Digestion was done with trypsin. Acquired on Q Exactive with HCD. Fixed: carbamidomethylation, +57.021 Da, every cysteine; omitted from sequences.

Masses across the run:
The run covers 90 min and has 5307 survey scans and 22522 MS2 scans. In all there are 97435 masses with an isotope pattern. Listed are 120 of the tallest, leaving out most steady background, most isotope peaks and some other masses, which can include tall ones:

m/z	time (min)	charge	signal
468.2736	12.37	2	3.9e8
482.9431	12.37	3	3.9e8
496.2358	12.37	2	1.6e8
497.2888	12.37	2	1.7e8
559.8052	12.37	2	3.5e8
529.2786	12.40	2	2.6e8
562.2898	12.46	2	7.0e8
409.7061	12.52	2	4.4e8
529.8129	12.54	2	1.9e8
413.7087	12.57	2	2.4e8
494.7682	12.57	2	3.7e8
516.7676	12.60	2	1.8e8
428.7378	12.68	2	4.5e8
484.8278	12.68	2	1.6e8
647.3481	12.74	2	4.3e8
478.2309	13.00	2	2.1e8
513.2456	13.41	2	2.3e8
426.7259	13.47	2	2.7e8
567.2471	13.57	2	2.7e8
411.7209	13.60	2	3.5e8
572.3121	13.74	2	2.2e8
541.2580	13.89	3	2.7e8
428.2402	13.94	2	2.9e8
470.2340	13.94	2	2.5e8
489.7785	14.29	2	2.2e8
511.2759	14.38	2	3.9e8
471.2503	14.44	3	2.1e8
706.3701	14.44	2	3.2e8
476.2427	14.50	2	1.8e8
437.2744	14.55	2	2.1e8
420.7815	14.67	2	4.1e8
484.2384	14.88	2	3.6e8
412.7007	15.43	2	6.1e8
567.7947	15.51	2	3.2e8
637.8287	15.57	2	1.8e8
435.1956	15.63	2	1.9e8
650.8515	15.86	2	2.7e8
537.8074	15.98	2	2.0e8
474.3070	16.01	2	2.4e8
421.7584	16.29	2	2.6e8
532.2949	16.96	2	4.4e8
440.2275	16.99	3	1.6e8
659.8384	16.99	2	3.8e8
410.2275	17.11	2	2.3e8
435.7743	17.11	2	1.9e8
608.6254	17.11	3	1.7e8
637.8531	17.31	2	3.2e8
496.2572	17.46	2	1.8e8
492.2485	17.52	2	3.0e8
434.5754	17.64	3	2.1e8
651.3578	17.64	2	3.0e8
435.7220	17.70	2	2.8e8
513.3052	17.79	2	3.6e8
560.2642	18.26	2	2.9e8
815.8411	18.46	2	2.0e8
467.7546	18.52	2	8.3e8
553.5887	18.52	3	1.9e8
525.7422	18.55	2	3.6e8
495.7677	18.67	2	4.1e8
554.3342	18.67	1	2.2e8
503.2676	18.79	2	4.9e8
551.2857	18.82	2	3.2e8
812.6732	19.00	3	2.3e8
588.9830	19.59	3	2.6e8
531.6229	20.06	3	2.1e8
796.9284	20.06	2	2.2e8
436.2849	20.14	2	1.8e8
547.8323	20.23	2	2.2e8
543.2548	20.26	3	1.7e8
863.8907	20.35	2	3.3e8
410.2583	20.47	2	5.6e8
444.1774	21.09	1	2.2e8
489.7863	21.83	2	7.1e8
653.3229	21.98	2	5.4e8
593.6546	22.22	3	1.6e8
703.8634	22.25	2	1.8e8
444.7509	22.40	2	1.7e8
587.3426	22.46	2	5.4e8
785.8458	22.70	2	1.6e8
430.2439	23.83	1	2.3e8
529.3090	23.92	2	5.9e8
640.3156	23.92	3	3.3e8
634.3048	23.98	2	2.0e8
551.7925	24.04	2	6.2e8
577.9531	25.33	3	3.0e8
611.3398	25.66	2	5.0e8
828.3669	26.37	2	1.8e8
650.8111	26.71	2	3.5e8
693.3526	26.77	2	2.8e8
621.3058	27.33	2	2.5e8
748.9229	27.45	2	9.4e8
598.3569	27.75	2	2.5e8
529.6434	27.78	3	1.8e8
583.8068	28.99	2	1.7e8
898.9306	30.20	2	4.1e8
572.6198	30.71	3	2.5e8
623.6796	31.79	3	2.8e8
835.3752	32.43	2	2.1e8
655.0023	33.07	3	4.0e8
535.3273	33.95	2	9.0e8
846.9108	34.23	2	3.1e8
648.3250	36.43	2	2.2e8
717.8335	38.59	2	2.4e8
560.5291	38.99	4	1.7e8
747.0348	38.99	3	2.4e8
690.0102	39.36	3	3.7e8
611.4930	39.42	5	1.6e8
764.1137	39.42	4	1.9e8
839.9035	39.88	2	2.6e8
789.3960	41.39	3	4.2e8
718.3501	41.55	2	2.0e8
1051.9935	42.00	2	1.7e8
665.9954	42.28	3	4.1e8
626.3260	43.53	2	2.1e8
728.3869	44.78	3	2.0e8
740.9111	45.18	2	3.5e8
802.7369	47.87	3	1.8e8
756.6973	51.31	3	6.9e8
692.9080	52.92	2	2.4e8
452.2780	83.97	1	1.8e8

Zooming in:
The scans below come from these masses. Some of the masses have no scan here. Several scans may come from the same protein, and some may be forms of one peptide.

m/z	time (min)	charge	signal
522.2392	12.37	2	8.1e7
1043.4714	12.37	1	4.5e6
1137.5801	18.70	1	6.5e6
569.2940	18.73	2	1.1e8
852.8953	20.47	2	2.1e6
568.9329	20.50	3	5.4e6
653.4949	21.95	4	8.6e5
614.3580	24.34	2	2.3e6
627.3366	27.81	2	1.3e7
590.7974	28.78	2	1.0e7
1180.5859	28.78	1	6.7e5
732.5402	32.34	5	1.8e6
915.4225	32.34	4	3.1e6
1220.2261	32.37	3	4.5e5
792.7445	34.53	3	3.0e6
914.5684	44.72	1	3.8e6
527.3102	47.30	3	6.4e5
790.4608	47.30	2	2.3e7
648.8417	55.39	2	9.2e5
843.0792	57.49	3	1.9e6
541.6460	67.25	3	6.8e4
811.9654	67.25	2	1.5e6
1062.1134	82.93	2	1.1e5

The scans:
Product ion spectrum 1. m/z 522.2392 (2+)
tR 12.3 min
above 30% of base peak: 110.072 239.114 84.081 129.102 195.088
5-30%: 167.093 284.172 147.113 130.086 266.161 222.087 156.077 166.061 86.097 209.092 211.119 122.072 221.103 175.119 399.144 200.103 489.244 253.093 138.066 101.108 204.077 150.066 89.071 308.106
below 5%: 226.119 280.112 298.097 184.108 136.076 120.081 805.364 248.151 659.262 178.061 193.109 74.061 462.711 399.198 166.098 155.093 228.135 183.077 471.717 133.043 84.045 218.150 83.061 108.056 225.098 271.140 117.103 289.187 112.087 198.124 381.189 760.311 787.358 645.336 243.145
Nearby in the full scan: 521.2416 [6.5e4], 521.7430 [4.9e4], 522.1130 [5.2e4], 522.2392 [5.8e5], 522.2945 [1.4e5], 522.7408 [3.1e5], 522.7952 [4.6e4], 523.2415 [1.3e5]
Leading candidate: THCFVDHK - 99%
Marked peaks: 74.061 is a1, 84.081 is immonium K-NH3, 101.108 is immonium K, 110.072 is immonium H, 120.081 is immonium F, 129.102 is y1-H2O, 130.086 is y1-NH3, 133.043 is immonium C(cam), 147.113 is y1, 211.119 is a2, 221.103 is b2-H2O, 225.098 is int DH-CO, 239.114 is b2, 253.093 is int DH, 266.161 is y2-H2O, 280.112 is int CF-CO, 284.172 is y2, 298.097 is int HC, 308.106 is int CF, 381.189 is y3-H2O, 399.144 is b3, 399.198 is y3, 462.711 is y7-H2O++, 471.717 is y7++, 645.336 is y5, 760.311 is b6, 787.358 is y6-H2O, 805.364 is y6

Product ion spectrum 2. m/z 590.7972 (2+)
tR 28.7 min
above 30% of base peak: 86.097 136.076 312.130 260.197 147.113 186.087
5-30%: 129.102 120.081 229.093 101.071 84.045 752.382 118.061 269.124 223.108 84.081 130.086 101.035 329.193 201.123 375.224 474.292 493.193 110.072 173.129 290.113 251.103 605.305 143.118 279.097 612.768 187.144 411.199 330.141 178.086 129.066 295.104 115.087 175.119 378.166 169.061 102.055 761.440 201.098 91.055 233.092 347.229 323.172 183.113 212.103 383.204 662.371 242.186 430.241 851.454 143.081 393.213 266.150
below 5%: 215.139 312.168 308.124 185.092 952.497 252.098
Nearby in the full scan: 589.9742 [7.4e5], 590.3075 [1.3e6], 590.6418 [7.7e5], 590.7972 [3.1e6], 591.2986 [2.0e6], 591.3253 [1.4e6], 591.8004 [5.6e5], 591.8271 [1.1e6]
Leading candidate: [Carbamyl]-GQTVYDVDLK - 90%
Marked peaks: 84.045 is immonium Q-NH3, 84.081 is immonium K-NH3, 86.097 is immonium L/I, 101.035 is b1, 101.071 is immonium Q, 129.102 is y1-H2O, 130.086 is y1-NH3, 136.076 is immonium Y, 147.113 is y1, 173.129 is int TV-CO, 183.113 is int TV-H2O, 201.098 is a2, 201.123 is int TV, 229.093 is b2, 242.186 is y2-H2O, 251.103 is int YD-CO, 260.197 is y2, 279.097 is int YD, 312.130 is b3-H2O, 330.141 is b3, 375.224 is y3, 378.166 is int VYD, 411.199 is b4-H2O, 474.292 is y4, 493.193 is int YDVD, 752.382 is y6, 851.454 is y7, 952.497 is y8

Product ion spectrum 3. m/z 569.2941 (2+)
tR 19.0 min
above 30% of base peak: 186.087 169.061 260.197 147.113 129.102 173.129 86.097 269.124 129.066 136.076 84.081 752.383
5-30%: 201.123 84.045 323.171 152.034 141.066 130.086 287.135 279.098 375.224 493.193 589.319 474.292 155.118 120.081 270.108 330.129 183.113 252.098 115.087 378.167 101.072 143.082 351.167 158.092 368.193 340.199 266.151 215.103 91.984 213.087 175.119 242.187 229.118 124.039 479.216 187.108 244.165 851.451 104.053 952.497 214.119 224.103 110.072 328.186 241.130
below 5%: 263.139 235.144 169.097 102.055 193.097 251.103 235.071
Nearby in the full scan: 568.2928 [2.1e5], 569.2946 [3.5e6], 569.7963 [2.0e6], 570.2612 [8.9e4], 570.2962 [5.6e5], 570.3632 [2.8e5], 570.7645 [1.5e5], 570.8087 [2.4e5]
Compared with scan 2, the neutral mass is about 43.01 Da lighter. The peaks in common include scan 2's y1, y2, y3, y4, y6, y7 and y8. Shifted by that mass: that scan's b2 to 186.087, b3 to 287.135.
Leading candidate: GQTVYDVDLK - 99%
Marked peaks: 84.045 is immonium Q-NH3, 84.081 is immonium K-NH3, 86.097 is immonium L/I, 101.072 is immonium Q, 129.102 is y1-H2O, 130.086 is y1-NH3, 136.076 is immonium Y, 147.113 is y1, 158.092 is a2, 169.061 is b2-NH3, 173.129 is int TV-CO, 183.113 is int TV-H2O, 186.087 is b2, 187.108 is int DV-CO, 201.123 is int TV, 215.103 is int DV, 229.118 is int DL, 235.144 is int VY-CO, 242.187 is y2-H2O, 251.103 is int YD-CO, 260.197 is y2, 263.139 is int VY, 269.124 is b3-H2O, 270.108 is b3-NH3, 279.098 is int YD, 287.135 is b3, 328.186 is int VDL, 330.129 is int DVD, 368.193 is b4-H2O, 375.224 is y3, 378.167 is int VYD, 474.292 is y4, 479.216 is int TVYD, 493.193 is int YDVD, 589.319 is y5, 752.383 is y6, 851.451 is y7, 952.497 is y8

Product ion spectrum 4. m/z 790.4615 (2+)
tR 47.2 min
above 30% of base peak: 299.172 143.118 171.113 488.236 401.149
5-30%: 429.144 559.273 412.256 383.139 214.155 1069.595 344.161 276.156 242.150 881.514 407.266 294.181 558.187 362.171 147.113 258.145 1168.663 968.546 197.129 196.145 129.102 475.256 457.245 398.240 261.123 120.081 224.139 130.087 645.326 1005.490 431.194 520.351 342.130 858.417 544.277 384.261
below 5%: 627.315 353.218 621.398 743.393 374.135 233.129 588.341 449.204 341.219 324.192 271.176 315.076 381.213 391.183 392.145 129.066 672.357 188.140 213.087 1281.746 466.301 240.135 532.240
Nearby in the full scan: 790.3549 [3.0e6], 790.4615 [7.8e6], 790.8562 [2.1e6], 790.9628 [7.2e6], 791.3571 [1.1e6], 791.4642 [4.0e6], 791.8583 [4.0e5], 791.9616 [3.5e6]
Leading candidate: GIQIVTSPYTILFK - 99%
Marked peaks: 120.081 is immonium F, 129.102 is y1-H2O, 130.087 is y1-NH3, 143.118 is a2, 147.113 is y1, 171.113 is b2, 214.155 is int IQ-CO, 233.129 is int PY-CO, 242.150 is int IQ, 261.123 is int PY, 271.176 is a3, 294.181 is y2, 299.172 is b3, 341.219 is int QIV, 344.161 is int PYT-H2O, 362.171 is int PYT, 384.261 is a4, 407.266 is y3, 412.256 is b4, 449.204 is int TSPY, 475.256 is int PYTI, 520.351 is y4, 588.341 is int PYTIL, 621.398 is y5, 881.514 is y7, 968.546 is y8, 1069.595 is y9, 1168.663 is y10, 1281.746 is y11

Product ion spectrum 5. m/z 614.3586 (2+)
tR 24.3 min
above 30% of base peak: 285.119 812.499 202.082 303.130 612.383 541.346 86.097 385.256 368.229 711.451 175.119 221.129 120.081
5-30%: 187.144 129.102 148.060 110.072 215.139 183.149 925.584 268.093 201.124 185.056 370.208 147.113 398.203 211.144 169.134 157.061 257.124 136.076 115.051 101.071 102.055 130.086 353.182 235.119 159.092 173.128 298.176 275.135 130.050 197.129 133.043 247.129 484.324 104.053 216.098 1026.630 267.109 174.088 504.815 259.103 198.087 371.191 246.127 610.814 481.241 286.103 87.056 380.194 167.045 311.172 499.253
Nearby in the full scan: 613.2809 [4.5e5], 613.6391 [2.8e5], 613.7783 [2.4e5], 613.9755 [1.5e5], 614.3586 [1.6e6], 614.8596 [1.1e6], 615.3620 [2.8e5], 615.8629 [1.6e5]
Leading candidate: SNTITVAGVPIR - 99%
Marked peaks: 86.097 is immonium L/I, 87.056 is immonium N, 169.134 is int VP-CO, 173.128 is int TV-CO, 174.088 is a2, 175.119 is y1, 183.149 is int PI-CO, 185.056 is b2-NH3, 187.144 is int TI-CO, 197.129 is int VP, 198.087 is int NT-H2O, 201.124 is int TV, 202.082 is b2, 211.144 is int PI, 215.139 is int TI, 216.098 is int NT, 275.135 is a3, 285.119 is b3-H2O, 286.103 is b3-NH3, 303.130 is b3, 368.229 is y3-NH3, 385.256 is y3, 398.203 is b4-H2O, 484.324 is y4, 499.253 is b5-H2O, 504.815 is y10-H2O++, 541.346 is y5, 612.383 is y6, 711.451 is y7, 812.499 is y8, 925.584 is y9, 1026.630 is y10

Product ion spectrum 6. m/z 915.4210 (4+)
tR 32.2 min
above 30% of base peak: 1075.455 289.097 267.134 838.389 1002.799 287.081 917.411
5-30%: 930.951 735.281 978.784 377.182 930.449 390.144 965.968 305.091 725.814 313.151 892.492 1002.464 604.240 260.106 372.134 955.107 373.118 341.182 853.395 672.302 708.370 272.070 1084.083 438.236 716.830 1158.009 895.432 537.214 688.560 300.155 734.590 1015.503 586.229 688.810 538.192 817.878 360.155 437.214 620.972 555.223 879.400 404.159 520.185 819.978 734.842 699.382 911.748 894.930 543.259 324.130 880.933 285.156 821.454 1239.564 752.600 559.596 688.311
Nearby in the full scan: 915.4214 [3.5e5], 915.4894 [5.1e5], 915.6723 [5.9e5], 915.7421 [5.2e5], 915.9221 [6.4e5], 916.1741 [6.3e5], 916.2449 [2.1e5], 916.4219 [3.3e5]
Leading candidate: GSCVEAMKPDPKPDGLSEHYDIHADIAAVCQTF - 90%
Marked peaks: 267.134 is y2, 287.081 is b3-H2O, 300.155 is int VEA, 305.091 is b3, 324.130 is int HAD, 341.182 is int KPD, 372.134 is int CQT-H2O, 377.182 is y3-H2O, 390.144 is int CQT, 404.159 is b4, 437.214 is int DIHA, 438.236 is int KPDP, 537.214 is y4-H2O, 538.192 is y4-NH3, 555.223 is y4, 586.229 is b6-H2O, 604.240 is b6, 735.281 is b7, 917.411 is b25+++, 955.107 is b26+++, 978.784 is b27+++, 1002.464 is b28+++, 1002.799 is b28+++ M+1, 1075.455 is b10

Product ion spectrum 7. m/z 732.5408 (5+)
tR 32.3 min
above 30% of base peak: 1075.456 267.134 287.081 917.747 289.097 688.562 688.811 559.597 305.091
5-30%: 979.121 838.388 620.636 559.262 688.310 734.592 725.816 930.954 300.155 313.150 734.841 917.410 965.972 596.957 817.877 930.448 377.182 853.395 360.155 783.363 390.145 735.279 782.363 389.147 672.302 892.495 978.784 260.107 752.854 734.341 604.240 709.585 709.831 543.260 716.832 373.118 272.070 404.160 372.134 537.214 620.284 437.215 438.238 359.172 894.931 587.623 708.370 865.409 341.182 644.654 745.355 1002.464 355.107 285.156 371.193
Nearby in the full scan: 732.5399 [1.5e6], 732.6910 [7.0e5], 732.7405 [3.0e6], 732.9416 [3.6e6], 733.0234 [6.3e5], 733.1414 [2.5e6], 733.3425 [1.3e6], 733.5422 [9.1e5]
The same neutral mass as scan 6, at another charge and at about the same time. The peaks in common include that scan's b4, b6, b7, b10, b25+++, b27+++, b28+++ and y2.
Leading candidate: GSCVEAMKPDPKPDGLSEHYDIHADIAAVCQTF - 90%
Marked peaks: 267.134 is y2, 287.081 is b3-H2O, 300.155 is int VEA, 305.091 is b3, 341.182 is int KPD, 371.193 is int ADIA, 372.134 is int CQT-H2O, 377.182 is y3-H2O, 389.147 is int CVE, 390.145 is int CQT, 404.160 is b4, 437.215 is int DIHA, 438.238 is int KPDP, 537.214 is y4-H2O, 604.240 is b6, 735.279 is b7, 917.410 is b25+++, 917.747 is b25+++ M+1, 978.784 is b27+++, 979.121 is b27+++ M+1, 1002.464 is b28+++, 1075.456 is b10

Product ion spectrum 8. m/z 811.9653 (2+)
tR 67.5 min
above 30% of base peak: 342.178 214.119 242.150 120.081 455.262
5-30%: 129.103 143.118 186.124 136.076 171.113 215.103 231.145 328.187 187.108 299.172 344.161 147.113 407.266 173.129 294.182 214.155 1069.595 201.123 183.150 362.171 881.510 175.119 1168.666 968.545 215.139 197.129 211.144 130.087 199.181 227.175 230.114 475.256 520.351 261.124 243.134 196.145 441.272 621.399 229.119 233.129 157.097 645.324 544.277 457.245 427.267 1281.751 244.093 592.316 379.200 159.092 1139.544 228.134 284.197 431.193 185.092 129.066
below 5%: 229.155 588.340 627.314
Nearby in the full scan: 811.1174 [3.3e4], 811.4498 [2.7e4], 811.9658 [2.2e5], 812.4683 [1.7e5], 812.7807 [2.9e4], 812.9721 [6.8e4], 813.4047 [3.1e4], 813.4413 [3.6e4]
Compared with scan 4, this peptide measures about 43.01 Da heavier. Shared peaks include scan 4's y3, y4, y5, y7, y8, y9, y10 and y11. Shifted by that mass: that scan's b2 to 214.119, b3 to 342.178, b4 to 455.262.
Leading candidate: [Carbamyl]-GIQIVTSPYTILFK - 90%
Marked peaks: 120.081 is immonium F, 129.103 is y1-H2O, 130.087 is y1-NH3, 136.076 is immonium Y, 147.113 is y1, 157.097 is int SP-CO, 173.129 is int VT-CO, 185.092 is int SP, 186.124 is a2, 197.129 is int TI-H2O, 199.181 is int IL-CO, 201.123 is int VT, 214.119 is b2, 214.155 is int IQ-CO, 215.139 is int TI, 227.175 is int IL, 233.129 is int PY-CO, 242.150 is int IQ, 261.124 is int PY, 294.182 is y2, 342.178 is b3, 344.161 is int PYT-H2O, 362.171 is int PYT, 407.266 is y3, 427.267 is a4, 455.262 is b4, 475.256 is int PYTI, 520.351 is y4, 588.340 is int PYTIL, 621.399 is y5, 881.510 is y7, 968.545 is y8, 1069.595 is y9, 1168.666 is y10, 1281.751 is y11

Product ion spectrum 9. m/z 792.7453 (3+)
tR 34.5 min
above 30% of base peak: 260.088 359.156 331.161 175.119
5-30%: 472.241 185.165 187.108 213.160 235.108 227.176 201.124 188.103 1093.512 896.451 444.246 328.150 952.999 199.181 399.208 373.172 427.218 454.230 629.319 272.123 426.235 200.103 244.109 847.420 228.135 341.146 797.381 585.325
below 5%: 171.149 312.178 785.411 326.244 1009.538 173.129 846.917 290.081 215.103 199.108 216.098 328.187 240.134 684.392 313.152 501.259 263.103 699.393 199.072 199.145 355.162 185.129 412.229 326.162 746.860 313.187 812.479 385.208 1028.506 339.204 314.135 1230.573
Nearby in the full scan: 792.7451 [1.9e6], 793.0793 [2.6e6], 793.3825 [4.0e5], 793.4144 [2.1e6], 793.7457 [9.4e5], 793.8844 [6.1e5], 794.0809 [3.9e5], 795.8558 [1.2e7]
Leading candidate: SGDVIIVVTGWRPGPGYTNTMR - 90%
Marked peaks: 171.149 is int VV-CO, 173.129 is int VT-CO, 175.119 is y1, 185.165 is int VI-CO, 187.108 is int DV-CO, 188.103 is int TN-CO, 199.145 is int VV, 199.181 is int II-CO, 201.124 is int VT, 213.160 is int VI, 215.103 is int DV, 216.098 is int TN, 227.176 is int II, 244.109 is int GW, 260.088 is b3, 272.123 is int GDV, 326.244 is int VII, 328.187 is int DVI, 331.161 is a4, 341.146 is b4-H2O, 359.156 is b4, 385.208 is int GDVI, 444.246 is a5, 454.230 is b5-H2O, 472.241 is b5, 501.259 is int TGWR, 585.325 is b6, 684.392 is b7, 746.860 is y13++, 797.381 is y14++, 846.917 is y15++, 847.420 is y15++ M+1, 896.451 is y16++, 952.999 is y17++, 1009.538 is y18++, 1093.512 is y10

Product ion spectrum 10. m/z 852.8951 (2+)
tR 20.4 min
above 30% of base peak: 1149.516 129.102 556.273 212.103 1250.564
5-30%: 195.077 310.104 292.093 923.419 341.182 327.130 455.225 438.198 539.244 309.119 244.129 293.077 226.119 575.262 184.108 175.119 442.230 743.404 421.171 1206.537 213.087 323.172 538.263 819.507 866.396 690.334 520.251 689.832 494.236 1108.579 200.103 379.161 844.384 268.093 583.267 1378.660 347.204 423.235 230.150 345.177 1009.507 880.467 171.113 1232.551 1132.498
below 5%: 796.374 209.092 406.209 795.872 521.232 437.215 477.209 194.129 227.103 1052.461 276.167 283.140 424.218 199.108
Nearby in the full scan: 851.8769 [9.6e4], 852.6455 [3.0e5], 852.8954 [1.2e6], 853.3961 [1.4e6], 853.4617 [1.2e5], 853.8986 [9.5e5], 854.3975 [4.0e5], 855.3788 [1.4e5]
Leading candidate: NPDKTPEGPWCFTR - 99%
Marked peaks: 171.113 is int TP-CO, 175.119 is y1, 184.108 is a2, 195.077 is b2-NH3, 199.108 is int TP, 209.092 is int PE-H2O, 212.103 is b2, 213.087 is int PD, 227.103 is int PE, 230.150 is int KT, 244.129 is int DK, 276.167 is y2, 309.119 is b3-H2O, 310.104 is b3-NH3, 327.130 is b3, 341.182 is int PDK, 345.177 is int DKT, 406.209 is y3-NH3, 423.235 is y3, 437.215 is b4-H2O, 438.198 is b4-NH3, 442.230 is int PDKT, 455.225 is b4, 538.263 is b5-H2O, 539.244 is b5-NH3, 556.273 is b5, 575.262 is y9++, 583.267 is y4, 689.832 is y11++, 690.334 is y11++ M+1, 795.872 is y13++, 796.374 is y13++ M+1, 844.384 is prec-NH3++, 866.396 is y6, 923.419 is y7, 1052.461 is y8, 1132.498 is y9-NH3, 1149.516 is y9, 1232.551 is y10-H2O, 1250.564 is y10, 1378.660 is y11

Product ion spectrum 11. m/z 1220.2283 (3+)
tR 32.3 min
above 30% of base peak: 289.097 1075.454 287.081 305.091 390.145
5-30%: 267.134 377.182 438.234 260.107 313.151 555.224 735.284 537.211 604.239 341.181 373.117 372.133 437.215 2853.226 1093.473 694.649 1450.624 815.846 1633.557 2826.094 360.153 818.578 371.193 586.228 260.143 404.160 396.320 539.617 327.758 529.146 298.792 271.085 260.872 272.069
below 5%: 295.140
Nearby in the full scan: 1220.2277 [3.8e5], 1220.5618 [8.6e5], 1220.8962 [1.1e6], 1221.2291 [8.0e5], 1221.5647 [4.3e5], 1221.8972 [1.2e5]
The same neutral mass as scan 7, in a different charge state and at about the same time. The peaks in common include that scan's b3, b4, b6, b7, b10 and y2.
Leading candidate: GSCVEAMKPDPKPDGLSEHYDIHADIAAVCQTF - 60%; alternatively something unlisted - 40%
Marked peaks: 260.107 is int CV, 260.143 is int MK, 267.134 is y2, 287.081 is b3-H2O, 289.097 is int CQ, 305.091 is b3, 341.181 is int KPD, 371.193 is int ADIA, 372.133 is int CQT-H2O, 377.182 is y3-H2O, 390.145 is int CQT, 404.160 is b4, 437.215 is int DIHA, 438.234 is int KPDP, 537.211 is y4-H2O, 555.224 is y4, 586.228 is b6-H2O, 604.239 is b6, 735.284 is b7, 1075.454 is b10

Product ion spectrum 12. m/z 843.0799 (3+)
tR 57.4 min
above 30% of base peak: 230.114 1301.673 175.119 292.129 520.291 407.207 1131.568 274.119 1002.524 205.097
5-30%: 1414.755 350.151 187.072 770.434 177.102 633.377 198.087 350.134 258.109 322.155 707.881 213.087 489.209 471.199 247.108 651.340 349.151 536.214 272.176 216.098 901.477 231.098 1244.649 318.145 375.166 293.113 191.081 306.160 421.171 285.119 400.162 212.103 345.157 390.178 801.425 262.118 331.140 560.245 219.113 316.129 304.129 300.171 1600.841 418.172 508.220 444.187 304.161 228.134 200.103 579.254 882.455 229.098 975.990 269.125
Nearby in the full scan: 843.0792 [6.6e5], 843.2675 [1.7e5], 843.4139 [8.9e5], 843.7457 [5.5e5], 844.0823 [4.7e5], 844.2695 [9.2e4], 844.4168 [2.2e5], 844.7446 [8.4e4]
Leading candidate: SGFGSAAGEYWLGLETMHLLTMR - 99%
Marked peaks: 175.119 is y1, 177.102 is int GF-CO, 187.072 is int GE, 198.087 is int GSA-H2O, 200.103 is int AAG, 205.097 is int GF, 212.103 is int SAA-H2O, 213.087 is int ET-H2O, 216.098 is int GSA, 230.114 is int SAA, 231.098 is int ET, 258.109 is int AGE, 262.118 is int GFG, 272.176 is int WL-CO, 274.119 is b3-H2O, 292.129 is b3, 293.113 is int EY, 300.171 is int WL, 306.160 is y2, 322.155 is int YW-CO, 331.140 is b4-H2O, 349.151 is b4, 350.134 is int GEY, 350.151 is int YW, 390.178 is y3-NH3, 407.207 is y3, 418.172 is b5-H2O, 421.171 is int AGEY, 489.209 is b6-H2O, 520.291 is y4, 536.214 is int GEYW, 560.245 is b7-H2O, 633.377 is y5, 651.340 is y11++, 707.881 is y12++, 770.434 is y6, 882.455 is y14++, 901.477 is y7, 1002.524 is y8, 1131.568 is y9, 1244.649 is y10, 1301.673 is y11, 1414.755 is y12, 1600.841 is y13

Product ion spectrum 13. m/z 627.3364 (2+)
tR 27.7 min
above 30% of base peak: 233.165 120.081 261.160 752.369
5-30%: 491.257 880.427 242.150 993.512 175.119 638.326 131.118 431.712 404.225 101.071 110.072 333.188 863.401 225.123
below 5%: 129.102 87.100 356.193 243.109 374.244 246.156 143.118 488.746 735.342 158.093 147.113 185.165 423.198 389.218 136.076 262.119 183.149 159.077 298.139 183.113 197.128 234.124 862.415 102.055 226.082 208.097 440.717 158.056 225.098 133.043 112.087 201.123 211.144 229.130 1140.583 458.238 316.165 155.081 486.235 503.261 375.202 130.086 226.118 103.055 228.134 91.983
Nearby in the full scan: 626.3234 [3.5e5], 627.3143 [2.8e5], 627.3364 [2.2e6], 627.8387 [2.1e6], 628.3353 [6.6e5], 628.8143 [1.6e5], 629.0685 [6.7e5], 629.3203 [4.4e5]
Leading candidate: LFLQNFSASAR - 99%
Marked peaks: 101.071 is immonium Q, 112.087 is immonium R-NH3, 120.081 is immonium F, 158.093 is y1-NH3, 159.077 is int SA, 175.119 is y1, 229.130 is y2-NH3, 233.165 is a2, 234.124 is int NF-CO, 242.150 is int LQ, 243.109 is int QN, 246.156 is y2, 261.160 is b2, 262.119 is int NF, 316.165 is y3-NH3, 333.188 is y3, 356.193 is int LQN, 374.244 is b3, 389.218 is int FLQ, 404.225 is y4, 431.712 is y8-H2O++, 440.717 is y8++, 488.746 is y9-NH3++, 491.257 is y5, 503.261 is int FLQN, 638.326 is y6, 735.342 is y7-NH3, 752.369 is y7, 862.415 is y8-H2O, 863.401 is y8-NH3, 880.427 is y8, 993.512 is y9, 1140.583 is y10

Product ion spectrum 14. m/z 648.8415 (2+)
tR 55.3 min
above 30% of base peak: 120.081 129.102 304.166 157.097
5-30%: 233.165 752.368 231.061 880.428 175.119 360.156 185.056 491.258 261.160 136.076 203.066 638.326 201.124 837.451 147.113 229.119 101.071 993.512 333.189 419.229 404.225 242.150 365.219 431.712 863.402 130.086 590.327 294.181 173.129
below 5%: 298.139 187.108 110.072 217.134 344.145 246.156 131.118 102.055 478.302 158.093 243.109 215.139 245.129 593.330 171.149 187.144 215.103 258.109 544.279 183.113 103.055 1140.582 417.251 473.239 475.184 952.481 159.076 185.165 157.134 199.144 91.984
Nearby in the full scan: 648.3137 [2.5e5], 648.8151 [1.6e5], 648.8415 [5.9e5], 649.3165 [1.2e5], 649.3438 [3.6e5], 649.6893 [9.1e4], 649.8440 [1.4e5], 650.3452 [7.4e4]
Compared with scan 13, the neutral mass is about 43.01 Da heavier. Recurring here: that scan's y3, y4, y5, y6, y7, y8, y9 and y10. Moved by the same mass: that scan's b2 to 304.166, b3 to 417.251.
Leading candidate: [Carbamyl]-LFLQNFSASAR - 90%
Marked peaks: 101.071 is immonium Q, 120.081 is immonium F, 129.102 is a1, 157.097 is b1, 158.093 is y1-NH3, 159.076 is int SA, 175.119 is y1, 233.165 is int FL-CO, 242.150 is int LQ, 243.109 is int QN, 246.156 is y2, 261.160 is int FL, 304.166 is b2, 333.189 is y3, 404.225 is y4, 417.251 is b3, 431.712 is y8-H2O++, 491.258 is y5, 638.326 is y6, 752.368 is y7, 863.402 is y8-NH3, 880.428 is y8, 993.512 is y9, 1140.582 is y10

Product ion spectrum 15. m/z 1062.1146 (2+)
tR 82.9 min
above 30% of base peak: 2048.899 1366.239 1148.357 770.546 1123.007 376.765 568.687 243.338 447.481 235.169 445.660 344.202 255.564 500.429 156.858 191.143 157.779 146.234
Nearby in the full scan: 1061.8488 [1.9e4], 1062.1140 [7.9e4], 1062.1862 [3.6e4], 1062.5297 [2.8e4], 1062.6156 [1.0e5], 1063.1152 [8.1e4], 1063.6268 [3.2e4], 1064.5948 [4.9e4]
Leading candidate: not identified

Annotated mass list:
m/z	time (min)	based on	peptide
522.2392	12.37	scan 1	THCFVDHK
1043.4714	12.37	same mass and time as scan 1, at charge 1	THCFVDHK
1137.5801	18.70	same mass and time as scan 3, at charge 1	GQTVYDVDLK
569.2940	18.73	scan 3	GQTVYDVDLK
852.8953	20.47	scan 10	NPDKTPEGPWCFTR
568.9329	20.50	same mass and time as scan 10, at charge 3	NPDKTPEGPWCFTR
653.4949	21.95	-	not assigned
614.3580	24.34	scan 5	SNTITVAGVPIR
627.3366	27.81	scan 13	LFLQNFSASAR
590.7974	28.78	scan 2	[Carbamyl]-GQTVYDVDLK
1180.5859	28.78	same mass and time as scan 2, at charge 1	[Carbamyl]-GQTVYDVDLK
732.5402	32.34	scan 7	GSCVEAMKPDPKPDGLSEHYDIHADIAAVCQTF
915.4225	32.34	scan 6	GSCVEAMKPDPKPDGLSEHYDIHADIAAVCQTF
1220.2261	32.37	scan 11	GSCVEAMKPDPKPDGLSEHYDIHADIAAVCQTF (uncertain)
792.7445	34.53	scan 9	SGDVIIVVTGWRPGPGYTNTMR
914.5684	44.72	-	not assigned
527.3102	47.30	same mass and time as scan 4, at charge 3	GIQIVTSPYTILFK
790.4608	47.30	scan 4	GIQIVTSPYTILFK
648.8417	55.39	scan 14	[Carbamyl]-LFLQNFSASAR
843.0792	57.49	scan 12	SGFGSAAGEYWLGLETMHLLTMR
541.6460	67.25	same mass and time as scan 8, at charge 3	[Carbamyl]-GIQIVTSPYTILFK
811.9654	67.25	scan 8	[Carbamyl]-GIQIVTSPYTILFK
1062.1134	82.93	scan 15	not assigned